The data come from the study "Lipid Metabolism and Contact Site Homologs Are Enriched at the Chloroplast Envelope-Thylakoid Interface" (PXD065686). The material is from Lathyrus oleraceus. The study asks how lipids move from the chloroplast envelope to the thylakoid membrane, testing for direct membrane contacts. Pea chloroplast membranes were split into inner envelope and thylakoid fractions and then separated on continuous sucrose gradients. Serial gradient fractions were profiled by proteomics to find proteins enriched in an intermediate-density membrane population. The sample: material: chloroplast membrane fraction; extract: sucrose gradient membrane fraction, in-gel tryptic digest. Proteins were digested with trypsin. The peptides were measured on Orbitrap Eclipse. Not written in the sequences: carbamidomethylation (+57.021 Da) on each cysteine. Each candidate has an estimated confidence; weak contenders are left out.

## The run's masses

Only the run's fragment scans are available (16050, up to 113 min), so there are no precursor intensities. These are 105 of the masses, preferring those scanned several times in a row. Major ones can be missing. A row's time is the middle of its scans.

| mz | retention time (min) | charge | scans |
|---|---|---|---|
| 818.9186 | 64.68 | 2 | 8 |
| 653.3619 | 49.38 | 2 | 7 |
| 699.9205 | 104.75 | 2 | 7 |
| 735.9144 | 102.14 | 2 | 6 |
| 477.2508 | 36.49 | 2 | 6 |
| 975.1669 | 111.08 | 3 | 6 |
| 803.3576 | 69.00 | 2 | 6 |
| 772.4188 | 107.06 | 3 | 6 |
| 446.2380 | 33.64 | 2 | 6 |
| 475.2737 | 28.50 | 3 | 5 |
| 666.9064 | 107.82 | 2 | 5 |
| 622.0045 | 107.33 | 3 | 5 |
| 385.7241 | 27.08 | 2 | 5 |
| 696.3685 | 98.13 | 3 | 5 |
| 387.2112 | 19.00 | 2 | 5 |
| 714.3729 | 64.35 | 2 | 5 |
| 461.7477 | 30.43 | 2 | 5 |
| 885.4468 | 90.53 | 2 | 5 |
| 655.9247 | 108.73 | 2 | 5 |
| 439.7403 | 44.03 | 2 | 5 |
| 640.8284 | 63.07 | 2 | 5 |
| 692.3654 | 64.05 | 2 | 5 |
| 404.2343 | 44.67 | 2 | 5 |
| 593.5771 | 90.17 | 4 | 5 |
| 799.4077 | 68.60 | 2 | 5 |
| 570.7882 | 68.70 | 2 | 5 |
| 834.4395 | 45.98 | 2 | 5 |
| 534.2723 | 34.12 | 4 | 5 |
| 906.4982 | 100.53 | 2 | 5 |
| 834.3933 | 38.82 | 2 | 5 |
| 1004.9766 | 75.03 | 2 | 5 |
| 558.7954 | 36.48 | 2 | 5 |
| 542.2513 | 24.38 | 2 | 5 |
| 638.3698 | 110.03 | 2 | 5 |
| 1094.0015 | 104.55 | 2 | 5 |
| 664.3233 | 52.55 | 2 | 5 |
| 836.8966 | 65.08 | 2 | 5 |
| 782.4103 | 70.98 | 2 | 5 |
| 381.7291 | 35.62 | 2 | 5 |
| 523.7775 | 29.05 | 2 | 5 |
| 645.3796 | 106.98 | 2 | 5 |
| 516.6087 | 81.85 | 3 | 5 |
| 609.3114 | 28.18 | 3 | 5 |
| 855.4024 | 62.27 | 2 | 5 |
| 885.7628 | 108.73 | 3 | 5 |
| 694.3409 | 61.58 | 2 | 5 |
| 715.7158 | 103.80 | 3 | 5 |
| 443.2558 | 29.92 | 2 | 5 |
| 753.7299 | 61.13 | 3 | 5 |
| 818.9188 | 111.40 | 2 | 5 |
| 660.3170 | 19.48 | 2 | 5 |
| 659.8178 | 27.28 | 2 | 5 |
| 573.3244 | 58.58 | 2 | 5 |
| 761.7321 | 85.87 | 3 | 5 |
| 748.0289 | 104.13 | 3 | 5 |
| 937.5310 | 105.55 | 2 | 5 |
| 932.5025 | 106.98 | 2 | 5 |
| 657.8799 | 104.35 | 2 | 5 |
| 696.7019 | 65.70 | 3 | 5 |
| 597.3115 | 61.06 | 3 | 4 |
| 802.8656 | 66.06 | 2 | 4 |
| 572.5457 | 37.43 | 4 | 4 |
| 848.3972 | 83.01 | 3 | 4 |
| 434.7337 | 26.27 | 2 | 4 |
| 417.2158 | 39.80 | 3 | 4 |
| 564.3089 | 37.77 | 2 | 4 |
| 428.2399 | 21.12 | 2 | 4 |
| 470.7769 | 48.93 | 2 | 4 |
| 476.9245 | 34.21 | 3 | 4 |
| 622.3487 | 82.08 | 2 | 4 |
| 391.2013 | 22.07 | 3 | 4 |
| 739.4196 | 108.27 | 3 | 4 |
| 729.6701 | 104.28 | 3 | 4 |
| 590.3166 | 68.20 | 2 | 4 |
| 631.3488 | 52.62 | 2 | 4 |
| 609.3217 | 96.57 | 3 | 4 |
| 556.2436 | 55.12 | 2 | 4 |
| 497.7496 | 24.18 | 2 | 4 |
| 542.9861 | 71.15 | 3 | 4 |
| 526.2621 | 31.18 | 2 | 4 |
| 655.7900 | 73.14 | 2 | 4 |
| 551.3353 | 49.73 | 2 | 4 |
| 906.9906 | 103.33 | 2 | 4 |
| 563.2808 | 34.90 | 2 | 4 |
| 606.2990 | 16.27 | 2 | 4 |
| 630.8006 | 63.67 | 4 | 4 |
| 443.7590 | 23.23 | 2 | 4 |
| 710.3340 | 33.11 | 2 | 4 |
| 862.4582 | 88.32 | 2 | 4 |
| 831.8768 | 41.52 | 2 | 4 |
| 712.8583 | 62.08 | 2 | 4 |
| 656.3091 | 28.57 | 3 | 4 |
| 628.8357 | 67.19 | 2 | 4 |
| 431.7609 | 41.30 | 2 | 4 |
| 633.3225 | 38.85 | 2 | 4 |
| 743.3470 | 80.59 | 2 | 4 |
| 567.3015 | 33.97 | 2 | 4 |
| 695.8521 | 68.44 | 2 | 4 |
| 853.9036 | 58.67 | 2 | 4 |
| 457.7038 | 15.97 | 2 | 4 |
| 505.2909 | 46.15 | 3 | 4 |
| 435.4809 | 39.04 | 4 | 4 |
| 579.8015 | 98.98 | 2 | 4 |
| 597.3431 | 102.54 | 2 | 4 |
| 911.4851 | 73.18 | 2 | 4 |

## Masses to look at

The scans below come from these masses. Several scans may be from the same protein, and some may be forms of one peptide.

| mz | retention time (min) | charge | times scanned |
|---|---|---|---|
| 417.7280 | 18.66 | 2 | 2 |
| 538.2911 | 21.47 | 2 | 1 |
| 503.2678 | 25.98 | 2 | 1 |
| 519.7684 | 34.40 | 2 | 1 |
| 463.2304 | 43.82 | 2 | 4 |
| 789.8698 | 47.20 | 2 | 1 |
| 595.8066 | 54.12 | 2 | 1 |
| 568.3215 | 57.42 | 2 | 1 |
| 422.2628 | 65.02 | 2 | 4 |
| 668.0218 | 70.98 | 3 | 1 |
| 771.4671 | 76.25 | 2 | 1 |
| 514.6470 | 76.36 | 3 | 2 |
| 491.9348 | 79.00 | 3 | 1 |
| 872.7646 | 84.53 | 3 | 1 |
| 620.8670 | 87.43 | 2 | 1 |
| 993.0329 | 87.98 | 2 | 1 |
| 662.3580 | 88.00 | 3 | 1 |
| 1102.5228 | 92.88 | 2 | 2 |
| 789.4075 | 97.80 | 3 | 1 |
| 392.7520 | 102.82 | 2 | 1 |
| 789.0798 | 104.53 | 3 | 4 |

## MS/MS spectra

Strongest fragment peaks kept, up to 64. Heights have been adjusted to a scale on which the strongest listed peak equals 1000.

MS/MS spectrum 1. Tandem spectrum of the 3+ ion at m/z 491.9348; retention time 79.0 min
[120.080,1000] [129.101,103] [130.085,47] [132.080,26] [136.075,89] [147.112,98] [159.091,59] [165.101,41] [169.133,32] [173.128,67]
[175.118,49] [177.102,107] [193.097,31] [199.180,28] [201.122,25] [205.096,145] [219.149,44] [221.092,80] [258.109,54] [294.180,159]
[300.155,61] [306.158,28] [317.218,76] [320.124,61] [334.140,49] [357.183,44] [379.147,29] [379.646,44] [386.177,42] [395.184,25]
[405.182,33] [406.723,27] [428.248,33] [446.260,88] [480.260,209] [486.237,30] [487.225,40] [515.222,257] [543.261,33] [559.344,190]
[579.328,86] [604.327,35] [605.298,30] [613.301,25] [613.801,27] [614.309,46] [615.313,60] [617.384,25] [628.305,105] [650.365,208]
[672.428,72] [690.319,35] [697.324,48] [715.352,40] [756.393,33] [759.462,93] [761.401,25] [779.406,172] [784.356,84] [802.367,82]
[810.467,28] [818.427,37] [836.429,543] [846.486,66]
Rank 1: NRDELSSIIEGLK
Estimated confidence: 0.99
Close rivals: none found
Source protein: Cyanobacterial aminoacyl-tRNA synthetase CAAD domain-containing protein (KIW84_023003, A0A9D4YDW2)
Ions assigned: [(147.112, "y(1)"), (317.218, "y(3)"), (446.260, "y(4)"), (559.344, "y(5)"), (672.428, "y(6)"), (759.462, "y(7)"), (846.486, "y(8)"), (386.177, "b(3)"), (515.222, "b(4)"), (628.305, "b(5)"), (802.367, "b(7)"), (129.101, "y(1)-H2O"), (130.085, "y(1)-NH3"), (428.248, "y(4)-H2O"), (697.324, "b(6)-H2O"), (784.356, "b(7)-H2O"), (487.225, "a(4)"), (300.155, "int IEG")]
Likely also present: FGEAVWFK, charge 2, m/z 492.25; its peaks: b(2) 205.096, y(2) 294.180, b(3) 334.140, y(3) 480.260, y(4) 579.328, y(5) 650.365, b(6) 690.319, y(6) 779.406, y(7) 836.429

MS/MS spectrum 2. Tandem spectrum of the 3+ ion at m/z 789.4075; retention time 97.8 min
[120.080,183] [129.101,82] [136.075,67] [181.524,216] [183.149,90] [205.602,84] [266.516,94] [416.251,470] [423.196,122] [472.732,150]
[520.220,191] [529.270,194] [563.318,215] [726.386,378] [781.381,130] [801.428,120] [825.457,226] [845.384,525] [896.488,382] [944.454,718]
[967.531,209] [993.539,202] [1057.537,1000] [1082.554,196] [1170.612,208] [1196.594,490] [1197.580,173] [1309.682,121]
Rank 1: RSEM[Oxidation]PLDVLINN[Deamidated]AAVYFPTAK
Estimated confidence: 0.90
Close rivals: RSEM[Oxidation]PLDVLIN[Deamidated]NAAVYFPTAK 0.05
The fragments leave the site open.
Source protein: Protochlorophyllide reductase, chloroplastic (3PCR, Q01289)
Ions assigned (best match): [(416.251, "y(4)"), (563.318, "y(5)"), (726.386, "y(6)"), (825.457, "y(7)"), (896.488, "y(8)"), (967.531, "y(9)"), (1082.554, "y(10)"), (1196.594, "y(11)"), (1309.682, "y(12)"), (520.220, "b(4)"), (845.384, "b(7)"), (423.196, "b(7)++"), (944.454, "b(8)"), (472.732, "b(8)++"), (1057.537, "b(9)"), (529.270, "b(9)++"), (1170.612, "b(10)"), (129.101, "y(1)-H2O"), (781.381, "b(7)-CH4SO"), (993.539, "b(9)-CH4SO"), (120.080, "imm(F)"), (136.075, "imm(Y)")]

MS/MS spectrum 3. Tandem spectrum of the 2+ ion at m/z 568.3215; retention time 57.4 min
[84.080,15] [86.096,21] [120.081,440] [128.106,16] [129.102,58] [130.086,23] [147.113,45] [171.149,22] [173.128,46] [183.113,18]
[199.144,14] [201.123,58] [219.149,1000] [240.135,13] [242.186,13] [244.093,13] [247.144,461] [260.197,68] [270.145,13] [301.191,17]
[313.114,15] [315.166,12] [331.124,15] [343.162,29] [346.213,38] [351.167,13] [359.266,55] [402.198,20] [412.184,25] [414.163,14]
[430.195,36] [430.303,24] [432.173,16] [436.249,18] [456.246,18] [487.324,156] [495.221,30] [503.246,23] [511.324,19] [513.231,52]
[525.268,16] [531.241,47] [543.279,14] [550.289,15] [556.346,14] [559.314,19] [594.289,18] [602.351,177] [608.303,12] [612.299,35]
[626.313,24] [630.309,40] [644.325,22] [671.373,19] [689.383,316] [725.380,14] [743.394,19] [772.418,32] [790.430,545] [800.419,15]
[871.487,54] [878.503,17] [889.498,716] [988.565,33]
Rank 1: FVVTSN[Deamidated]GAVLK
Estimated confidence: 0.99
Close rivals: none found
Source protein: Enoyl reductase (ER) domain-containing protein (KIW84_043701, A0A9D4XEI3)
Ions assigned: [(147.113, "y(1)"), (260.197, "y(2)"), (359.266, "y(3)"), (430.303, "y(4)"), (487.324, "y(5)"), (602.351, "y(6)"), (689.383, "y(7)"), (790.430, "y(8)"), (889.498, "y(9)"), (988.565, "y(10)"), (247.144, "b(2)"), (346.213, "b(3)"), (129.102, "y(1)-H2O"), (130.086, "y(1)-NH3"), (242.186, "y(2)-H2O"), (671.373, "y(7)-H2O"), (772.418, "y(8)-H2O"), (871.487, "y(9)-H2O"), (436.249, "y(9)-H2O++"), (219.149, "a(2)"), (559.314, "parent-H2O++"), (171.149, "int VV-CO"), (173.128, "int VT-CO"), (183.113, "int VT-H2O"), (199.144, "int VV"), (201.123, "int VT"), (244.093, "int N[Deamidated]GA"), (331.124, "int SN[Deamidated]GA"), (343.162, "int N[Deamidated]GAV"), (84.080, "imm(K-NH3)"), (86.096, "imm(L/I)"), (120.081, "imm(F)")]

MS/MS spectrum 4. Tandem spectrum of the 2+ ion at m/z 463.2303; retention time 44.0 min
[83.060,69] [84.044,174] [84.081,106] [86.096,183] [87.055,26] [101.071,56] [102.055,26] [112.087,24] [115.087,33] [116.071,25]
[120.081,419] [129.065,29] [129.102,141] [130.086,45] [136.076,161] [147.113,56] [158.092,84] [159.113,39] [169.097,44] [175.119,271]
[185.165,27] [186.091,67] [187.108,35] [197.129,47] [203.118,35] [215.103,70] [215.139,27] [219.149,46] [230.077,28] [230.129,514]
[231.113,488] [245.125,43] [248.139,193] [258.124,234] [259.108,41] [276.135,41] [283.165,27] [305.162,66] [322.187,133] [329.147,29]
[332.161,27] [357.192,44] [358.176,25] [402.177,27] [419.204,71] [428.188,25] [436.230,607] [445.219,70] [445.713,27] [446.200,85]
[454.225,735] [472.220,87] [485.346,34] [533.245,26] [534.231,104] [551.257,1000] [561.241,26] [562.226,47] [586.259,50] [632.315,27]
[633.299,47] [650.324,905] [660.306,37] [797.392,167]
Rank 1: QFVDNFR
Estimated confidence: 0.99
Close rivals: none found
Source protein: Protochlorophyllide reductase, chloroplastic (3PCR, Q01289)
Ions assigned: [(175.119, "y(1)"), (322.187, "y(2)"), (436.230, "y(3)"), (551.257, "y(4)"), (650.324, "y(5)"), (797.392, "y(6)"), (276.135, "b(2)"), (158.092, "y(1)-NH3"), (305.162, "y(2)-NH3"), (419.204, "y(3)-NH3"), (533.245, "y(4)-H2O"), (534.231, "y(4)-NH3"), (632.315, "y(5)-H2O"), (633.299, "y(5)-NH3"), (258.124, "b(2)-H2O"), (259.108, "b(2)-NH3"), (357.192, "b(3)-H2O"), (358.176, "b(3)-NH3"), (472.220, "b(4)-H2O"), (586.259, "b(5)-H2O"), (101.071, "a(1)"), (248.139, "a(2)"), (454.225, "parent-H2O++"), (187.108, "int VD-CO"), (215.103, "int VD"), (230.077, "int DN"), (329.147, "int VDN"), (84.044, "imm(Q-NH3)"), (87.055, "imm(N)"), (112.087, "imm(R-NH3)"), (120.081, "imm(F)")]

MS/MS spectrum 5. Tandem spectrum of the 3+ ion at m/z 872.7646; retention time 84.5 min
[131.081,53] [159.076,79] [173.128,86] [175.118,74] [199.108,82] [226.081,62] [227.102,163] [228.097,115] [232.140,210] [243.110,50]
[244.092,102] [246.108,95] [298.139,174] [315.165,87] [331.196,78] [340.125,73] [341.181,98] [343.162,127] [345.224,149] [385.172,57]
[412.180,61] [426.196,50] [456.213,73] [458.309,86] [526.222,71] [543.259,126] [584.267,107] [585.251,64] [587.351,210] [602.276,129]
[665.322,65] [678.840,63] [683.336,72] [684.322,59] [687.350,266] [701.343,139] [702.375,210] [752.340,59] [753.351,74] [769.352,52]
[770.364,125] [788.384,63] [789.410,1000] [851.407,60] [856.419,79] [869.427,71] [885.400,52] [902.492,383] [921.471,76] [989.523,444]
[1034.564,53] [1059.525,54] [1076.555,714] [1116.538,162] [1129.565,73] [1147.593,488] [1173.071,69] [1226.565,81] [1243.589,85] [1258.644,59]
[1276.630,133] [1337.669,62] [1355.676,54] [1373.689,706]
Rank 1: SASINEVSVQNNPEASSISDEILGR
Estimated confidence: 0.99
Close rivals: none found
Source protein: ABC transporter B member 26 (KIW84_023056, A0A9D4YC04)
Ions assigned: [(175.118, "y(1)"), (232.140, "y(2)"), (345.224, "y(3)"), (458.309, "y(4)"), (587.351, "y(5)"), (702.375, "y(6)"), (789.410, "y(7)"), (902.492, "y(8)"), (989.523, "y(9)"), (1076.555, "y(10)"), (1147.593, "y(11)"), (1276.630, "y(12)"), (1373.689, "y(13)"), (687.350, "y(13)++"), (159.076, "b(2)"), (246.108, "b(3)"), (602.276, "b(6)"), (701.343, "b(7)"), (788.384, "b(8)"), (1243.589, "b(12)"), (1059.525, "y(10)-NH3"), (1355.676, "y(13)-H2O"), (678.840, "y(13)-NH3++"), (856.419, "y(16)-H2O++"), (228.097, "b(3)-H2O"), (341.181, "b(4)-H2O"), (456.213, "b(5)-NH3"), (584.267, "b(6)-H2O"), (585.251, "b(6)-NH3"), (683.336, "b(7)-H2O"), (684.322, "b(7)-NH3"), (770.364, "b(8)-H2O"), (869.427, "b(9)-H2O"), (1226.565, "b(12)-NH3"), (131.081, "a(2)"), (199.108, "int PE-CO"), (226.081, "int NE-H2O"), (227.102, "int PE"), (243.110, "int QN"), (244.092, "int NE"), (298.139, "int PEA"), (315.165, "int SIN"), (343.162, "int NEV"), (385.172, "int PEAS"), (412.180, "int NPEA")]

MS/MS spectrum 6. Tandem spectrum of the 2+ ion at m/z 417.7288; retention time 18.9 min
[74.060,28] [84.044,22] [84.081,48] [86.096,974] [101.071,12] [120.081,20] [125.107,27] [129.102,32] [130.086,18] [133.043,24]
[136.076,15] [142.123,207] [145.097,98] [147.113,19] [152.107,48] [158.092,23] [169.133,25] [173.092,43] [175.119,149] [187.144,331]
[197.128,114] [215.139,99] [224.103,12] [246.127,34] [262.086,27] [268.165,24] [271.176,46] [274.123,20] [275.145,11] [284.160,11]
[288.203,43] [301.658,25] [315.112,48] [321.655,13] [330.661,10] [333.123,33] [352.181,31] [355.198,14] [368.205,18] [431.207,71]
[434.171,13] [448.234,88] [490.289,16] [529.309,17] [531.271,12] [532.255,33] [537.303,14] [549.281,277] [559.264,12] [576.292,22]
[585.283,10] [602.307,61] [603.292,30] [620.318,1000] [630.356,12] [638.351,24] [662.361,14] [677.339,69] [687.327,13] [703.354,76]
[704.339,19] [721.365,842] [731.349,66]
Rank 1: ITATCIR
Estimated confidence: 0.99
Close rivals: none found
Source protein: aspartate-semialdehyde dehydrogenase (KIW84_070154, A0A9D4VFF3)
Ions assigned: [(175.119, "y(1)"), (288.203, "y(2)"), (448.234, "y(3)"), (549.281, "y(4)"), (275.145, "y(4)++"), (620.318, "y(5)"), (721.365, "y(6)"), (215.139, "b(2)"), (158.092, "y(1)-NH3"), (271.176, "y(2)-NH3"), (431.207, "y(3)-NH3"), (531.271, "y(4)-H2O"), (532.255, "y(4)-NH3"), (602.307, "y(5)-H2O"), (603.292, "y(5)-NH3"), (301.658, "y(5)-H2O++"), (703.354, "y(6)-H2O"), (704.339, "y(6)-NH3"), (352.181, "y(6)-H2O++"), (197.128, "b(2)-H2O"), (268.165, "b(3)-H2O"), (187.144, "a(2)"), (145.097, "int TA-CO"), (173.092, "int TA"), (246.127, "int CI-CO"), (262.086, "int TC"), (274.123, "int CI"), (315.112, "int ATC-H2O"), (333.123, "int ATC"), (434.171, "int TATC"), (74.060, "imm(T)"), (86.096, "imm(L/I)"), (133.043, "imm(C(cam))")]

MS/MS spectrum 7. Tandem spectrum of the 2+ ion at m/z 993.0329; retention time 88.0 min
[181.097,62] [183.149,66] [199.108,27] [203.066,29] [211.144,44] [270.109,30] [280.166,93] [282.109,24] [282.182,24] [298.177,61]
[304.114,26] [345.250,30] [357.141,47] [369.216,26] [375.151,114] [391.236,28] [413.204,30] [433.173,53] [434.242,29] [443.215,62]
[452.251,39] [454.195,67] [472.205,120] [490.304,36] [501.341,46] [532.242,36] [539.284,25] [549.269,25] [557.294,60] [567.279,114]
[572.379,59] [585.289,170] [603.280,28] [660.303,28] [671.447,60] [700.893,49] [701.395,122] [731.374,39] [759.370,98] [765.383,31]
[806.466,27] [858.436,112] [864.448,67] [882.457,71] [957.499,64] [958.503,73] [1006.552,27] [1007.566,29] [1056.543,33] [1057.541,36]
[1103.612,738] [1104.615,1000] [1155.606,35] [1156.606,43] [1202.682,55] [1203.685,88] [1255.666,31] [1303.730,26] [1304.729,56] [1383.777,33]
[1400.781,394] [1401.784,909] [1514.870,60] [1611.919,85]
Rank 1: ATDSPLPTVPGYDVAGVVVK
Estimated confidence: 0.99
Close rivals: none found
Source protein: Enoyl reductase (ER) domain-containing protein (KIW84_043701, A0A9D4XEI3)
Ions assigned: [(345.250, "y(3)"), (501.341, "y(5)"), (572.379, "y(6)"), (671.447, "y(7)"), (1006.552, "y(10)"), (1103.612, "y(11)"), (1202.682, "y(12)"), (1303.730, "y(13)"), (1400.781, "y(14)"), (700.893, "y(14)++"), (375.151, "b(4)"), (472.205, "b(5)"), (585.289, "b(6)"), (882.457, "b(9)"), (270.109, "b(3)-H2O"), (357.141, "b(4)-H2O"), (454.195, "b(5)-H2O"), (567.279, "b(6)-H2O"), (765.383, "b(8)-H2O"), (864.448, "b(9)-H2O"), (557.294, "a(6)"), (280.166, "int SPL-H2O"), (298.177, "int SPL"), (304.114, "int TDS"), (413.204, "int DSPL"), (433.173, "int PGYD"), (452.251, "int PTVPG"), (532.242, "int PGYDV"), (603.280, "int PGYDVA"), (1104.615, "y(11) 13C")]

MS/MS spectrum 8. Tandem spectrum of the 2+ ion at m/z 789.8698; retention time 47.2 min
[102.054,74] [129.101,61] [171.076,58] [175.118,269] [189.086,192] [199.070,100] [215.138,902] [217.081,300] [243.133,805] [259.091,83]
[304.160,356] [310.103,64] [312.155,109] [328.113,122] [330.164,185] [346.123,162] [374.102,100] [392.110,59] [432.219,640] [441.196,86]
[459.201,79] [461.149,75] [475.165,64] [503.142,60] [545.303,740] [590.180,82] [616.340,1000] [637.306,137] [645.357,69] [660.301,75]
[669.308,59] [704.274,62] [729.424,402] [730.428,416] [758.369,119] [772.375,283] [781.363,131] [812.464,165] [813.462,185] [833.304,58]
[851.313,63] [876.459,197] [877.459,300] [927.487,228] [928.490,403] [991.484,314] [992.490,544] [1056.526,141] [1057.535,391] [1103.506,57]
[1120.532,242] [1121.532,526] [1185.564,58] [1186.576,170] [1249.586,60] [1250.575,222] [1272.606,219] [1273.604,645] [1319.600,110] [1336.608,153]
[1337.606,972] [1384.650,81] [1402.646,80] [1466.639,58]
Rank 1: IESEEDM[Oxidation]LALQER
Estimated confidence: 0.99
Close rivals: none found
Source protein: peptidyl-tRNA hydrolase (KIW84_074054, A0A9D4VR98)
Ions assigned: [(175.118, "y(1)"), (304.160, "y(2)"), (432.219, "y(3)"), (545.303, "y(4)"), (616.340, "y(5)"), (729.424, "y(6)"), (876.459, "y(7)"), (991.484, "y(8)"), (1120.532, "y(9)"), (1336.608, "y(11)"), (243.133, "b(2)"), (330.164, "b(3)"), (812.464, "y(7)-CH4SO"), (927.487, "y(8)-CH4SO"), (1056.526, "y(9)-CH4SO"), (1103.506, "y(9)-NH3"), (1185.564, "y(10)-CH4SO"), (1272.606, "y(11)-CH4SO"), (312.155, "b(3)-H2O"), (441.196, "b(4)-H2O"), (215.138, "a(2)"), (781.363, "parent-NH3++"), (189.086, "int ES-CO"), (199.070, "int ES-H2O"), (217.081, "int ES"), (259.091, "int EE"), (328.113, "int ESE-H2O"), (346.123, "int ESE"), (374.102, "int EDM[Oxidation]-H2O"), (392.110, "int EDM[Oxidation]"), (461.149, "int SEED"), (475.165, "int ESEE"), (102.054, "imm(E)")]

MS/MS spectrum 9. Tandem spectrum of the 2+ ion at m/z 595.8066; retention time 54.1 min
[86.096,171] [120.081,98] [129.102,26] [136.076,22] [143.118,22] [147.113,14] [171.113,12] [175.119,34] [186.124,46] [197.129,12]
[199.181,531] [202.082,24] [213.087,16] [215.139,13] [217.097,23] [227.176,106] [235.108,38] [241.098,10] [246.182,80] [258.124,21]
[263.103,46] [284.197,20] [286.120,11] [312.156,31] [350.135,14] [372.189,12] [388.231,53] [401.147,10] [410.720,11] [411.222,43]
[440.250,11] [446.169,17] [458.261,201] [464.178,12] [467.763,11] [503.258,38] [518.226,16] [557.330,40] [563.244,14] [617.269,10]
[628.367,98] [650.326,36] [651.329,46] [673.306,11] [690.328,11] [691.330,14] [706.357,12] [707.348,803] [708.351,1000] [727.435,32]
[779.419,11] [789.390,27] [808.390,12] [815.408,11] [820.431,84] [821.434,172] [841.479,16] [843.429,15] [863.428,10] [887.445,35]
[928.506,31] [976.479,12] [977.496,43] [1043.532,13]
Rank 1: FDSNVAVPDVK
Estimated confidence: 0.99
Close rivals: none found
Source protein: Enoyl reductase (ER) domain-containing protein (KIW84_043701, A0A9D4XEI3)
Ions assigned: [(147.113, "y(1)"), (246.182, "y(2)"), (458.261, "y(4)"), (557.330, "y(5)"), (628.367, "y(6)"), (727.435, "y(7)"), (841.479, "y(8)"), (928.506, "y(9)"), (1043.532, "y(10)"), (263.103, "b(2)"), (350.135, "b(3)"), (464.178, "b(4)"), (563.244, "b(5)"), (129.102, "y(1)-H2O"), (440.250, "y(4)-H2O"), (446.169, "b(4)-H2O"), (235.108, "a(2)"), (120.081, "imm(F)")]

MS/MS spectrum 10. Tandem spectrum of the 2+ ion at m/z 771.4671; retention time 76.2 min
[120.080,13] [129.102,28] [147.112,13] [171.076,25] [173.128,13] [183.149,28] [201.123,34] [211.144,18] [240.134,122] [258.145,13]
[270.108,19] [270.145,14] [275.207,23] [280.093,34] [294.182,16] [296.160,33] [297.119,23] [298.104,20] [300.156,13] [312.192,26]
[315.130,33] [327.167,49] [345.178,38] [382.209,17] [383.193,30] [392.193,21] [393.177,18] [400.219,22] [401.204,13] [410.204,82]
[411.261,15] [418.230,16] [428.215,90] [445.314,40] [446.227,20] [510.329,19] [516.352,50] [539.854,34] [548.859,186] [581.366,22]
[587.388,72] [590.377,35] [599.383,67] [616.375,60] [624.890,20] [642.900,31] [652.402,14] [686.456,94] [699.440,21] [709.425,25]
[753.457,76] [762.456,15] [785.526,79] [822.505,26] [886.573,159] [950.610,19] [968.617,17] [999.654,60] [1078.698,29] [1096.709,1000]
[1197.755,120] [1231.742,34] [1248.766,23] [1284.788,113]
Rank 1: GSLSTPLTVVAAGLKK
Estimated confidence: 0.99
Close rivals: none found
Source protein: Uncharacterized protein (KIW84_076842, A0A9D4VZA9)
Ions assigned: [(147.112, "y(1)"), (275.207, "y(2)"), (445.314, "y(4)"), (516.352, "y(5)"), (587.388, "y(6)"), (686.456, "y(7)"), (785.526, "y(8)"), (886.573, "y(9)"), (999.654, "y(10)"), (1096.709, "y(11)"), (548.859, "y(11)++"), (1197.755, "y(12)"), (599.383, "y(12)++"), (1284.788, "y(13)"), (642.900, "y(13)++"), (699.440, "y(14)++"), (258.145, "b(3)"), (345.178, "b(4)"), (446.227, "b(5)"), (129.102, "y(1)-H2O"), (1078.698, "y(11)-H2O"), (539.854, "y(11)-H2O++"), (590.377, "y(12)-H2O++"), (240.134, "b(3)-H2O"), (327.167, "b(4)-H2O"), (428.215, "b(5)-H2O"), (418.230, "a(5)"), (762.456, "parent-H2O++"), (173.128, "int SL-CO"), (183.149, "int PL-CO"), (201.123, "int SL"), (211.144, "int PL"), (294.182, "int TPL-H2O"), (312.192, "int TPL"), (411.261, "int PLTV"), (510.329, "int PLTVV"), (581.366, "int PLTVVA")]

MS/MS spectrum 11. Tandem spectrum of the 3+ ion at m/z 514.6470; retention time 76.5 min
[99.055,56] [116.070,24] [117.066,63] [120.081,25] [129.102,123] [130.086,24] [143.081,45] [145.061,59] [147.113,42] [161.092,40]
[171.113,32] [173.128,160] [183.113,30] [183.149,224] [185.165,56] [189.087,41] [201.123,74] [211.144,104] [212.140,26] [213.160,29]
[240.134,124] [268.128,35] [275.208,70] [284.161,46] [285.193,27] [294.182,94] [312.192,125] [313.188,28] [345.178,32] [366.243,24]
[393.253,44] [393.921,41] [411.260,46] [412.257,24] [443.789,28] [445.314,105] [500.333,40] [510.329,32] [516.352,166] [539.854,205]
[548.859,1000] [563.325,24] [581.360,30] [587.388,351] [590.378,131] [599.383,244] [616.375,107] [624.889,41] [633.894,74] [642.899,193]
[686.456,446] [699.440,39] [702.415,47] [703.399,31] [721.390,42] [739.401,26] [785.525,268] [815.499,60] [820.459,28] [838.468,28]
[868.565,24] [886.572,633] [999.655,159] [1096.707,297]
The same neutral mass as scan 10, at another charge and at about the same time. Recurring here: that scan's y(8), y(9), y(10), y(11), y(11)++, y(12)++, y(13)++ and y(14)++.
Rank 1: GSLSTPLTVVAAGLKK
Estimated confidence: 0.99
Close rivals: none found
Source protein: Uncharacterized protein (KIW84_076842, A0A9D4VZA9)
Ions assigned: [(147.113, "y(1)"), (275.208, "y(2)"), (445.314, "y(4)"), (516.352, "y(5)"), (587.388, "y(6)"), (686.456, "y(7)"), (785.525, "y(8)"), (886.572, "y(9)"), (443.789, "y(9)++"), (999.655, "y(10)"), (500.333, "y(10)++"), (1096.707, "y(11)"), (548.859, "y(11)++"), (599.383, "y(12)++"), (642.899, "y(13)++"), (699.440, "y(14)++"), (145.061, "b(2)"), (345.178, "b(4)"), (129.102, "y(1)-H2O"), (130.086, "y(1)-NH3"), (868.565, "y(9)-H2O"), (539.854, "y(11)-H2O++"), (590.378, "y(12)-H2O++"), (633.894, "y(13)-H2O++"), (240.134, "b(3)-H2O"), (739.401, "b(8)-H2O"), (838.468, "b(9)-H2O"), (117.066, "a(2)"), (143.081, "int AA"), (161.092, "int ST-CO"), (171.113, "int VA"), (173.128, "int SL-CO"), (183.113, "int SL-H2O"), (183.149, "int PL-CO"), (189.087, "int ST"), (201.123, "int SL"), (211.144, "int PL"), (294.182, "int TPL-H2O"), (312.192, "int TPL"), (313.188, "int AAGL"), (411.260, "int PLTV"), (510.329, "int PLTVV")]

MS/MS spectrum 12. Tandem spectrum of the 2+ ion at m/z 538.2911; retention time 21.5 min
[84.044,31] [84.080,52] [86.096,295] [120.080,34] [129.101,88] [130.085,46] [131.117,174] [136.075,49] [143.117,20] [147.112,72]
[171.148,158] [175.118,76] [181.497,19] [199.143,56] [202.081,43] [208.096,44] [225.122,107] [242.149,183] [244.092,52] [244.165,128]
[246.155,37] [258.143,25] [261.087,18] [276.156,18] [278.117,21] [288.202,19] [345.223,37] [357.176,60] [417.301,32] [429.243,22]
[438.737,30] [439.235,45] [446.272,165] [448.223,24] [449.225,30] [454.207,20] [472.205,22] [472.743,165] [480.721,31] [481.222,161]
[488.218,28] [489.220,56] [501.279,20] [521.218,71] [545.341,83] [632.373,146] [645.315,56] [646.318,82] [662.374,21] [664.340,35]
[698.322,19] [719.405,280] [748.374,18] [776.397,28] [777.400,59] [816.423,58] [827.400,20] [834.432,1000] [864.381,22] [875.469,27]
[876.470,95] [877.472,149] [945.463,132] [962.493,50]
Rank 1: LQDSSVTVAR
Estimated confidence: 0.99
Close rivals: none found
Source protein: NAD(+) kinase (KIW84_061147, A0A9D4W3B1)
Ions assigned: [(175.118, "y(1)"), (246.155, "y(2)"), (345.223, "y(3)"), (446.272, "y(4)"), (545.341, "y(5)"), (632.373, "y(6)"), (719.405, "y(7)"), (834.432, "y(8)"), (962.493, "y(9)"), (242.149, "b(2)"), (357.176, "b(3)"), (429.243, "y(4)-NH3"), (816.423, "y(8)-H2O"), (945.463, "y(9)-NH3"), (472.743, "y(9)-H2O++"), (225.122, "b(2)-NH3"), (244.092, "int QD"), (84.044, "imm(Q-NH3)"), (86.096, "imm(L/I)")]

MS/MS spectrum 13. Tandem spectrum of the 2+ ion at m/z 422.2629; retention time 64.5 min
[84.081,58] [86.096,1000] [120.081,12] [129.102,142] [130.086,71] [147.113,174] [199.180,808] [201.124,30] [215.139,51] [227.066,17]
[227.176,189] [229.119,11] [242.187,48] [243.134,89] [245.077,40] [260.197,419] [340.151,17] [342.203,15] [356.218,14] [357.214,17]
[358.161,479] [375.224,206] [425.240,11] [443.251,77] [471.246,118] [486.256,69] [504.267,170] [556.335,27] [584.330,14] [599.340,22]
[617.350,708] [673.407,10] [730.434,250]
Rank 1: LLLEDLK
Estimated confidence: 0.99
Close rivals: none found
Source protein: Protochlorophyllide reductase, chloroplastic (3PCR, Q01289)
Ions assigned: [(147.113, "y(1)"), (260.197, "y(2)"), (375.224, "y(3)"), (504.267, "y(4)"), (617.350, "y(5)"), (730.434, "y(6)"), (227.176, "b(2)"), (584.330, "b(5)"), (129.102, "y(1)-H2O"), (130.086, "y(1)-NH3"), (242.187, "y(2)-H2O"), (357.214, "y(3)-H2O"), (486.256, "y(4)-H2O"), (599.340, "y(5)-H2O"), (199.180, "a(2)"), (556.335, "a(5)"), (201.124, "int DL-CO"), (215.139, "int LE-CO"), (227.066, "int ED-H2O"), (229.119, "int DL"), (243.134, "int LE"), (245.077, "int ED"), (340.151, "int LED-H2O"), (356.218, "int LLE"), (358.161, "int LED"), (471.246, "int LLED"), (84.081, "imm(K-NH3)"), (86.096, "imm(L/I)")]

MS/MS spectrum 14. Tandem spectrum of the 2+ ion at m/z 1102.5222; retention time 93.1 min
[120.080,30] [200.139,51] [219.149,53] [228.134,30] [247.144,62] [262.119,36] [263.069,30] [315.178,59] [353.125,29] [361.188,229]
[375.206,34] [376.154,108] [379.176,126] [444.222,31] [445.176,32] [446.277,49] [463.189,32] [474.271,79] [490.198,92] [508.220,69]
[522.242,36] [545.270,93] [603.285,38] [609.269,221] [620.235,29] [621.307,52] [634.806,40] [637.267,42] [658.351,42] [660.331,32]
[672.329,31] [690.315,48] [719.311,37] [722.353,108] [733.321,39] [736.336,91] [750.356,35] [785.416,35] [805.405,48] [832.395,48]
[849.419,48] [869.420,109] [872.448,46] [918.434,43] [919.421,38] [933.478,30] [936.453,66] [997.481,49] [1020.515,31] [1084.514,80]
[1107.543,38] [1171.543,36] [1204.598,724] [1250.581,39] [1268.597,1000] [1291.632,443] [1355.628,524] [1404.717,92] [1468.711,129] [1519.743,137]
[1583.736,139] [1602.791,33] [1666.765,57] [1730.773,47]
Rank 1: VFNLM[Oxidation]DLSPSSQFITEGM[Oxidation]R
Estimated confidence: 0.99
Close rivals: none found
Source protein: ABC transporter B member 26 (KIW84_023056, A0A9D4YC04)
Ions assigned: [(379.176, "y(3)"), (508.220, "y(4)"), (609.269, "y(5)"), (722.353, "y(6)"), (869.420, "y(7)"), (997.481, "y(8)"), (1084.514, "y(9)"), (1171.543, "y(10)"), (1268.597, "y(11)"), (634.806, "y(11)++"), (1355.628, "y(12)"), (1468.711, "y(13)"), (1583.736, "y(14)"), (1730.773, "y(15)"), (247.144, "b(2)"), (361.188, "b(3)"), (474.271, "b(4)"), (621.307, "b(5)"), (736.336, "b(6)"), (849.419, "b(7)"), (936.453, "b(8)"), (315.178, "y(3)-CH4SO"), (444.222, "y(4)-CH4SO"), (545.270, "y(5)-CH4SO"), (658.351, "y(6)-CH4SO"), (933.478, "y(8)-CH4SO"), (1020.515, "y(9)-CH4SO"), (1107.543, "y(10)-CH4SO"), (1204.598, "y(11)-CH4SO"), (1250.581, "y(11)-H2O"), (1291.632, "y(12)-CH4SO"), (1404.717, "y(13)-CH4SO"), (1519.743, "y(14)-CH4SO"), (719.311, "b(6)-NH3"), (785.416, "b(7)-CH4SO"), (832.395, "b(7)-NH3"), (872.448, "b(8)-CH4SO"), (918.434, "b(8)-H2O"), (919.421, "b(8)-NH3"), (219.149, "a(2)"), (446.277, "a(4)"), (200.139, "int NL-CO"), (228.134, "int NL"), (262.119, "int FN"), (263.069, "int M[Oxidation]D"), (375.206, "int FNL"), (376.154, "int LM[Oxidation]D"), (463.189, "int M[Oxidation]DLS"), (490.198, "int NLM[Oxidation]D"), (522.242, "int FNLM[Oxidation]"), (120.080, "imm(F)")]

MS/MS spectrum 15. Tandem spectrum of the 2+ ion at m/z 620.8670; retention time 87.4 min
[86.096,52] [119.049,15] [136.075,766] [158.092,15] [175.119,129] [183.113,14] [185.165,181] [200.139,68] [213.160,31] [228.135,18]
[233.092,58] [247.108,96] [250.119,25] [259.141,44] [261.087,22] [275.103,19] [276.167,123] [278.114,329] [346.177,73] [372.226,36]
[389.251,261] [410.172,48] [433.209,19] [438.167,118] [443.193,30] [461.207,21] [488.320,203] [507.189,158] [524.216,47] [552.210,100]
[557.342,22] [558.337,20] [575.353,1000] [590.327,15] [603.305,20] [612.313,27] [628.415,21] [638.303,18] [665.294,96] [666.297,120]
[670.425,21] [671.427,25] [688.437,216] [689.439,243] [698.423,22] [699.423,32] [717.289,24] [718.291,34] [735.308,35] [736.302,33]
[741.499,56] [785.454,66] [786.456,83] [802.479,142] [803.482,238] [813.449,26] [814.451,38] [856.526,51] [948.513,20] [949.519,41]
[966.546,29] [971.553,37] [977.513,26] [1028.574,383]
Rank 1: VIGN[Deamidated]DLNLILR
Estimated confidence: 0.90
Close rivals: none found
Source protein: ABC transporter B member 26 (KIW84_023056, A0A9D4YC04)
Ions assigned: [(175.119, "y(1)"), (628.415, "y(5)"), (741.499, "y(6)"), (856.526, "y(7)"), (971.553, "y(8)"), (1028.574, "y(9)"), (213.160, "b(2)"), (158.092, "y(1)-NH3"), (185.165, "a(2)"), (86.096, "imm(L/I)")]

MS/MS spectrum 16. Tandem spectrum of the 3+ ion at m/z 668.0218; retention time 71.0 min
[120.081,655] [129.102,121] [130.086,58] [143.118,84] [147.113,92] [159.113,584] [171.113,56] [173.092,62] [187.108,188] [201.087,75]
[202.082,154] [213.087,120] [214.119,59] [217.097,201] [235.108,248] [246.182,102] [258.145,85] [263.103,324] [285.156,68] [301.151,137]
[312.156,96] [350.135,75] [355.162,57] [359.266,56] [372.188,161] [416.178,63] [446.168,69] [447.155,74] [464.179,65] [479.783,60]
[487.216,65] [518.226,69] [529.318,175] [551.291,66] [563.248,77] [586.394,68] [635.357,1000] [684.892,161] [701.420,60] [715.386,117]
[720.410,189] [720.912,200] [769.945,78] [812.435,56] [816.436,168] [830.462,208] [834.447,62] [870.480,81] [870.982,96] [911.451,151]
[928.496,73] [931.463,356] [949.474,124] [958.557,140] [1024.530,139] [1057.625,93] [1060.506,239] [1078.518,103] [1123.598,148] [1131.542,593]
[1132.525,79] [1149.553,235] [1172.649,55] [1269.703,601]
Against scan 9, the neutral mass is about 811.44 Da heavier. The peaks in common include scan 9's b(2), b(3), b(4), b(5), y(1) and y(2). Shifted by that mass: scan 9's y(4) to 1269.703 (y(11) here).
Rank 1: FDSNVAVPDVKEDQVLVK
Estimated confidence: 0.99
Close rivals: none found
Source protein: Enoyl reductase (ER) domain-containing protein (KIW84_043701, A0A9D4XEI3)
Ions assigned: [(147.113, "y(1)"), (246.182, "y(2)"), (359.266, "y(3)"), (586.394, "y(5)"), (701.420, "y(6)"), (830.462, "y(7)"), (958.557, "y(8)"), (479.783, "y(8)++"), (1057.625, "y(9)"), (529.318, "y(9)++"), (1172.649, "y(10)"), (1269.703, "y(11)"), (635.357, "y(11)++"), (684.892, "y(12)++"), (720.410, "y(13)++"), (769.945, "y(14)++"), (870.480, "y(16)++"), (263.103, "b(2)"), (350.135, "b(3)"), (464.179, "b(4)"), (563.248, "b(5)"), (129.102, "y(1)-H2O"), (130.086, "y(1)-NH3"), (446.168, "b(4)-H2O"), (447.155, "b(4)-NH3"), (235.108, "a(2)"), (143.118, "int VA-CO"), (171.113, "int VA"), (202.082, "int SN"), (213.087, "int PD"), (214.119, "int NV"), (258.145, "int KE"), (285.156, "int NVA"), (301.151, "int SNV"), (312.156, "int VPD"), (372.188, "int SNVA"), (416.178, "int DSNV"), (120.081, "imm(F)"), (720.912, "y(13)++ 13C"), (870.982, "y(16)++ 13C")]

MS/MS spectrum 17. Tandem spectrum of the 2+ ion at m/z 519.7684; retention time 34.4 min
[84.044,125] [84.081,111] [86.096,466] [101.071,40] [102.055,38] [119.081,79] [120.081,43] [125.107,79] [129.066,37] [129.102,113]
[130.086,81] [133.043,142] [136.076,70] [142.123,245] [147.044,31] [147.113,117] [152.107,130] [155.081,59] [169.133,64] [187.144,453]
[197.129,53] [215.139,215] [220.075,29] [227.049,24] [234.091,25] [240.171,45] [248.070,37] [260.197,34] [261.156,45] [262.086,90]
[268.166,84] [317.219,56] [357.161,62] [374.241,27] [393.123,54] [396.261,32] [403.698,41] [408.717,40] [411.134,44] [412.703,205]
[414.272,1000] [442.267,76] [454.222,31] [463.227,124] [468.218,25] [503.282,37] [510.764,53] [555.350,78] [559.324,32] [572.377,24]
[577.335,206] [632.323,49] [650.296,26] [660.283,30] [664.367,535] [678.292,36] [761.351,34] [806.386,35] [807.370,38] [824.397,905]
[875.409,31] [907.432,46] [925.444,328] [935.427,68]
Rank 1: LTCSYPGIK
Estimated confidence: 0.99
Close rivals: none found
Source protein: Phosphoribulokinase (KIW84_024088, A0A9D4YIG8)
Ions assigned: [(147.113, "y(1)"), (260.197, "y(2)"), (317.219, "y(3)"), (414.272, "y(4)"), (577.335, "y(5)"), (664.367, "y(6)"), (824.397, "y(7)"), (412.703, "y(7)++"), (925.444, "y(8)"), (463.227, "y(8)++"), (215.139, "b(2)"), (129.102, "y(1)-H2O"), (130.086, "y(1)-NH3"), (396.261, "y(4)-H2O"), (806.386, "y(7)-H2O"), (807.370, "y(7)-NH3"), (403.698, "y(7)-H2O++"), (907.432, "y(8)-H2O"), (454.222, "y(8)-H2O++"), (197.129, "b(2)-H2O"), (357.161, "b(3)-H2O"), (187.144, "a(2)"), (510.764, "parent-H2O++"), (155.081, "int PG"), (220.075, "int CS-CO"), (234.091, "int TC-CO"), (248.070, "int CS"), (262.086, "int TC"), (268.166, "int PGI"), (393.123, "int CSY-H2O"), (411.134, "int CSY"), (84.081, "imm(K-NH3)"), (86.096, "imm(L/I)"), (133.043, "imm(C(cam))"), (136.076, "imm(Y)")]
Likely also present: KLEALQNEEELNK, charge 3, m/z 519.94; its peaks: y(2) 261.156, y(3) 374.241, b(4) 442.267, y(4) 503.282, b(5) 555.350, y(5) 632.323, y(7) 875.409

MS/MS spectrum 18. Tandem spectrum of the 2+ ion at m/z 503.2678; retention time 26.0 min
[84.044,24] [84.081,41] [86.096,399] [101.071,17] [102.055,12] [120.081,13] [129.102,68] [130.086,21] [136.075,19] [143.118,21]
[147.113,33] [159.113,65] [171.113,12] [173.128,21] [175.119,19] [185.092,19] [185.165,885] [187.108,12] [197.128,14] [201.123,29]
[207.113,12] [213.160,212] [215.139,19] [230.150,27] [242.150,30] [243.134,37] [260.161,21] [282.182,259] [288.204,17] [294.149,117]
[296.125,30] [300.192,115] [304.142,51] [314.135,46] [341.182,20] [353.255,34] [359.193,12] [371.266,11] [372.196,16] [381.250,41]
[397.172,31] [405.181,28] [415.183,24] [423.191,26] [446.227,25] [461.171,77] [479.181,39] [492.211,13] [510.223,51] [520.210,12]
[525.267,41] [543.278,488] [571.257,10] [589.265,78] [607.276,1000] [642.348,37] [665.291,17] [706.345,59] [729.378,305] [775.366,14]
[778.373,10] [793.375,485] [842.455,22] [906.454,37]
Rank 1: VISVPSEM[Oxidation]K
Estimated confidence: 0.99
Close rivals: none found
Source protein: Enoyl reductase (ER) domain-containing protein (KIW84_043701, A0A9D4XEI3)
Ions assigned: [(147.113, "y(1)"), (294.149, "y(2)"), (423.191, "y(3)"), (510.223, "y(4)"), (607.276, "y(5)"), (304.142, "y(5)++"), (706.345, "y(6)"), (793.375, "y(7)"), (906.454, "y(8)"), (213.160, "b(2)"), (300.192, "b(3)"), (129.102, "y(1)-H2O"), (130.086, "y(1)-NH3"), (230.150, "y(2)-CH4SO"), (359.193, "y(3)-CH4SO"), (405.181, "y(3)-H2O"), (446.227, "y(4)-CH4SO"), (492.211, "y(4)-H2O"), (543.278, "y(5)-CH4SO"), (589.265, "y(5)-H2O"), (642.348, "y(6)-CH4SO"), (729.378, "y(7)-CH4SO"), (775.366, "y(7)-H2O"), (282.182, "b(3)-H2O"), (381.250, "b(4)-H2O"), (185.165, "a(2)"), (159.113, "int SV-CO"), (173.128, "int IS-CO"), (185.092, "int PS"), (187.108, "int SV"), (197.128, "int VP"), (201.123, "int IS"), (296.125, "int PSE-H2O"), (314.135, "int PSE"), (461.171, "int PSEM[Oxidation]"), (84.044, "imm(E-H2O)"), (84.081, "imm(K-NH3)"), (86.096, "imm(L/I)"), (102.055, "imm(E)")]

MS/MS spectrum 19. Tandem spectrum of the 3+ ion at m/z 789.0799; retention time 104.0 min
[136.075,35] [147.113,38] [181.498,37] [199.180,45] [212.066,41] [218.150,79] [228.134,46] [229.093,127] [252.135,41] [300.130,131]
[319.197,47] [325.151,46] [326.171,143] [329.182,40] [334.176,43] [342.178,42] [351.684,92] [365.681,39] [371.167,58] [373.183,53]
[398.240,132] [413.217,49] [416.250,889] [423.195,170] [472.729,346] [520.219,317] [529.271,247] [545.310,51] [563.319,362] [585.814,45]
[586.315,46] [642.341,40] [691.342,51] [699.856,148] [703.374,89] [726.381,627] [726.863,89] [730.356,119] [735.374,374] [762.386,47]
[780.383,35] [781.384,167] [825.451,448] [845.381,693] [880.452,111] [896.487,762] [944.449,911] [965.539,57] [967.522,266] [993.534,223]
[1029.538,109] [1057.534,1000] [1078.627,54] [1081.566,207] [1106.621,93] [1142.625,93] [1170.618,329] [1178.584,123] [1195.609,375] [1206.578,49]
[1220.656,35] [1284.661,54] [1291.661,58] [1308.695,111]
Compared with scan 2, the neutral mass is about 0.98 Da lighter. The peaks in common include scan 2's b(9)++, b(10), y(4), y(5), y(6), y(7), y(8) and y(9). Moved by the same mass: that scan's y(10) to 1081.566, y(11) to 1195.609, y(12) to 1308.695.
Rank 1: RSEM[Oxidation]PLDVLINNAAVYFPTAK
Estimated confidence: 0.99
Close rivals: none found
Source protein: Protochlorophyllide reductase, chloroplastic (3PCR, Q01289)
Ions assigned: [(147.113, "y(1)"), (218.150, "y(2)"), (319.197, "y(3)"), (416.250, "y(4)"), (563.319, "y(5)"), (726.381, "y(6)"), (825.451, "y(7)"), (896.487, "y(8)"), (967.522, "y(9)"), (1081.566, "y(10)"), (1195.609, "y(11)"), (1308.695, "y(12)"), (373.183, "b(3)"), (520.219, "b(4)"), (730.356, "b(6)"), (365.681, "b(6)++"), (845.381, "b(7)"), (423.195, "b(7)++"), (944.449, "b(8)"), (472.729, "b(8)++"), (1057.534, "b(9)"), (529.271, "b(9)++"), (1170.618, "b(10)"), (585.814, "b(10)++"), (1284.661, "b(11)"), (699.856, "b(12)++"), (735.374, "b(13)++"), (398.240, "y(4)-H2O"), (545.310, "y(5)-H2O"), (1178.584, "y(11)-NH3"), (1291.661, "y(12)-NH3"), (300.130, "b(5)-H2O++"), (781.384, "b(7)-CH4SO"), (880.452, "b(8)-CH4SO"), (993.534, "b(9)-CH4SO"), (1106.621, "b(10)-CH4SO"), (1220.656, "b(11)-CH4SO"), (691.342, "b(12)-NH3++"), (726.863, "b(13)-NH3++"), (762.386, "b(14)-NH3++"), (1029.538, "a(9)"), (1142.625, "a(10)"), (228.134, "int IN"), (229.093, "int NN"), (326.171, "int PLD"), (334.176, "int AVY"), (342.178, "int INN"), (371.167, "int NNAA"), (413.217, "int INNA"), (136.075, "imm(Y)"), (586.315, "b(10)++ 13C")]

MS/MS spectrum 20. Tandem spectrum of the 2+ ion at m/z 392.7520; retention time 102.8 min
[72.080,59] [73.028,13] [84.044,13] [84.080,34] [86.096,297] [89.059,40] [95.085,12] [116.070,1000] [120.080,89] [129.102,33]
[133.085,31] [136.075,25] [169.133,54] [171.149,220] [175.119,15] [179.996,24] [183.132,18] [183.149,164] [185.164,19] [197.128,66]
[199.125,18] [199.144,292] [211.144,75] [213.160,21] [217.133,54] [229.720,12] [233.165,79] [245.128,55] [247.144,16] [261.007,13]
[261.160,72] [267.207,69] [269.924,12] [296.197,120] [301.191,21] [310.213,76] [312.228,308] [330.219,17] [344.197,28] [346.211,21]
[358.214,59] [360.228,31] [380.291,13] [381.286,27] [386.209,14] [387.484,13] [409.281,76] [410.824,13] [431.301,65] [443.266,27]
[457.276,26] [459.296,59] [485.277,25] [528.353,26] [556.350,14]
Rank 1: VVIFPIP
Estimated confidence: 0.95
Close rivals: none found
Source protein: Enoyl reductase (ER) domain-containing protein (KIW84_043701, A0A9D4XEI3)
Ions assigned: [(116.070, "y(1)"), (199.144, "b(2)"), (312.228, "b(3)"), (459.296, "b(4)"), (556.350, "b(5)"), (211.144, "y(2)-H2O"), (171.149, "a(2)"), (431.301, "a(4)"), (528.353, "a(5)"), (185.164, "int VI-CO"), (213.160, "int VI"), (217.133, "int FP-CO"), (233.165, "int IF-CO"), (245.128, "int FP"), (261.160, "int IF"), (358.214, "int IFP"), (360.228, "int VIF"), (72.080, "imm(V)"), (86.096, "imm(L/I)"), (120.080, "imm(F)")]

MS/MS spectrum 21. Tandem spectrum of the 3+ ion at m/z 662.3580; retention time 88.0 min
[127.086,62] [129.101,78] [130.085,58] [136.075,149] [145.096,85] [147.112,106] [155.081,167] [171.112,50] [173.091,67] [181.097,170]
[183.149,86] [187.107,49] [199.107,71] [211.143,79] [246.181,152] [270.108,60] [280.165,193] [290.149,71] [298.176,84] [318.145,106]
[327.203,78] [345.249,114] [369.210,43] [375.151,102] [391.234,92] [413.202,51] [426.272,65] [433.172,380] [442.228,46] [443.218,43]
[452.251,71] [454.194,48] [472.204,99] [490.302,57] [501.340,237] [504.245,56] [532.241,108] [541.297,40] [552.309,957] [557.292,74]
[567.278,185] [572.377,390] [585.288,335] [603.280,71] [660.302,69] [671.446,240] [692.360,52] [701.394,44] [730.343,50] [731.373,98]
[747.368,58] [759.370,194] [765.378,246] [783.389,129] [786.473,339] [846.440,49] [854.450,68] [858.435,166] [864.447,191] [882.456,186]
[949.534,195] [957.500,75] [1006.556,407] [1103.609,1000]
Same neutral mass as scan 7, in a different charge state and at about the same time. The peaks in common include scan 7's b(6), b(9), y(3), y(5), y(6), y(7), y(10) and y(11).
Rank 1: ATDSPLPTVPGYDVAGVVVK
Estimated confidence: 0.99
Close rivals: none found
Source protein: Enoyl reductase (ER) domain-containing protein (KIW84_043701, A0A9D4XEI3)
Ions assigned: [(147.112, "y(1)"), (246.181, "y(2)"), (345.249, "y(3)"), (501.340, "y(5)"), (572.377, "y(6)"), (671.446, "y(7)"), (786.473, "y(8)"), (949.534, "y(9)"), (1006.556, "y(10)"), (1103.609, "y(11)"), (552.309, "y(11)++"), (173.091, "b(2)"), (375.151, "b(4)"), (472.204, "b(5)"), (585.288, "b(6)"), (783.389, "b(8)"), (882.456, "b(9)"), (129.101, "y(1)-H2O"), (130.085, "y(1)-NH3"), (155.081, "b(2)-H2O"), (270.108, "b(3)-H2O"), (454.194, "b(5)-H2O"), (567.278, "b(6)-H2O"), (765.378, "b(8)-H2O"), (864.447, "b(9)-H2O"), (145.096, "a(2)"), (557.292, "a(6)"), (171.112, "int VA"), (181.097, "int PT-H2O"), (183.149, "int PL-CO"), (199.107, "int PT"), (211.143, "int PL"), (280.165, "int SPL-H2O"), (298.176, "int SPL"), (318.145, "int PGY"), (327.203, "int VAGV"), (413.202, "int DSPL"), (433.172, "int PGYD"), (452.251, "int PTVPG"), (532.241, "int PGYDV"), (603.280, "int PGYDVA"), (136.075, "imm(Y)")]

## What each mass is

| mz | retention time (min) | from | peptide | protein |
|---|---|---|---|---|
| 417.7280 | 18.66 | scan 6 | ITATCIR | aspartate-semialdehyde dehydrogenase (A0A9D4VFF3) |
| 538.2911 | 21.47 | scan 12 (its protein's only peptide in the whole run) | LQDSSVTVAR | NAD(+) kinase (A0A9D4W3B1) (rests on one peptide) |
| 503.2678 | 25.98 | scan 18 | VISVPSEM[Oxidation]K | Enoyl reductase (ER) domain-containing protein (A0A9D4XEI3) |
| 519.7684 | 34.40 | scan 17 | LTCSYPGIK | Phosphoribulokinase (A0A9D4YIG8) |
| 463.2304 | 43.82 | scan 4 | QFVDNFR | 3PCR |
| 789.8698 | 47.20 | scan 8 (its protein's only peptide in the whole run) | IESEEDM[Oxidation]LALQER | peptidyl-tRNA hydrolase (A0A9D4VR98) (rests on one peptide) |
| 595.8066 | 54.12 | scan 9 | FDSNVAVPDVK | Enoyl reductase (ER) domain-containing protein (A0A9D4XEI3) |
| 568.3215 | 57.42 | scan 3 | FVVTSN[Deamidated]GAVLK | Enoyl reductase (ER) domain-containing protein (A0A9D4XEI3) |
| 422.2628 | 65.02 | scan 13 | LLLEDLK | 3PCR |
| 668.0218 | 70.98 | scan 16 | FDSNVAVPDVKEDQVLVK | Enoyl reductase (ER) domain-containing protein (A0A9D4XEI3) |
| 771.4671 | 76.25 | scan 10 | GSLSTPLTVVAAGLKK | Uncharacterized protein (A0A9D4VZA9) |
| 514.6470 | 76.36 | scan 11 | GSLSTPLTVVAAGLKK | Uncharacterized protein (A0A9D4VZA9) |
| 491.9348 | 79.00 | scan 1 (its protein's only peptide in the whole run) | NRDELSSIIEGLK | Cyanobacterial aminoacyl-tRNA synthetase CAAD domain-containing protein (A0A9D4YDW2) (rests on one peptide) |
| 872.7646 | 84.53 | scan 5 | SASINEVSVQNNPEASSISDEILGR | ABC transporter B member 26 (A0A9D4YC04) |
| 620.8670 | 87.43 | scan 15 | VIGN[Deamidated]DLNLILR | ABC transporter B member 26 (A0A9D4YC04) |
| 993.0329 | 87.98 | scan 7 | ATDSPLPTVPGYDVAGVVVK | Enoyl reductase (ER) domain-containing protein (A0A9D4XEI3) |
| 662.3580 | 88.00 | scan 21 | ATDSPLPTVPGYDVAGVVVK | Enoyl reductase (ER) domain-containing protein (A0A9D4XEI3) |
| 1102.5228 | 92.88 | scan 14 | VFNLM[Oxidation]DLSPSSQFITEGM[Oxidation]R | ABC transporter B member 26 (A0A9D4YC04) |
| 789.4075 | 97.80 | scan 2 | RSEM[Oxidation]PLDVLINN[Deamidated]AAVYFPTAK (site uncertain) | 3PCR |
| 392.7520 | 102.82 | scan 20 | VVIFPIP | Enoyl reductase (ER) domain-containing protein (A0A9D4XEI3) |
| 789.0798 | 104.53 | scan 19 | RSEM[Oxidation]PLDVLINNAAVYFPTAK | 3PCR |

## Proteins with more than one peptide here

- Scans 2, 4, 13 and 19: 3 peptides of Protochlorophyllide reductase, chloroplastic (3PCR, Q01289). These scans cover residues 153-180 and 206-212 of its 399 residues.
- Scans 3, 7, 9, 16, 18, 20 and 21: 6 peptides of Enoyl reductase (ER) domain-containing protein (KIW84_043701, A0A9D4XEI3). These scans cover residues 73-81, 96-113, 133-152, 330-340 and 382-388 of its 388 residues.
- Scans 5, 14 and 15: 3 peptides of ABC transporter B member 26 (KIW84_023056, A0A9D4YC04). These scans cover residues 60-84, 247-257 and 427-445 of its 737 residues.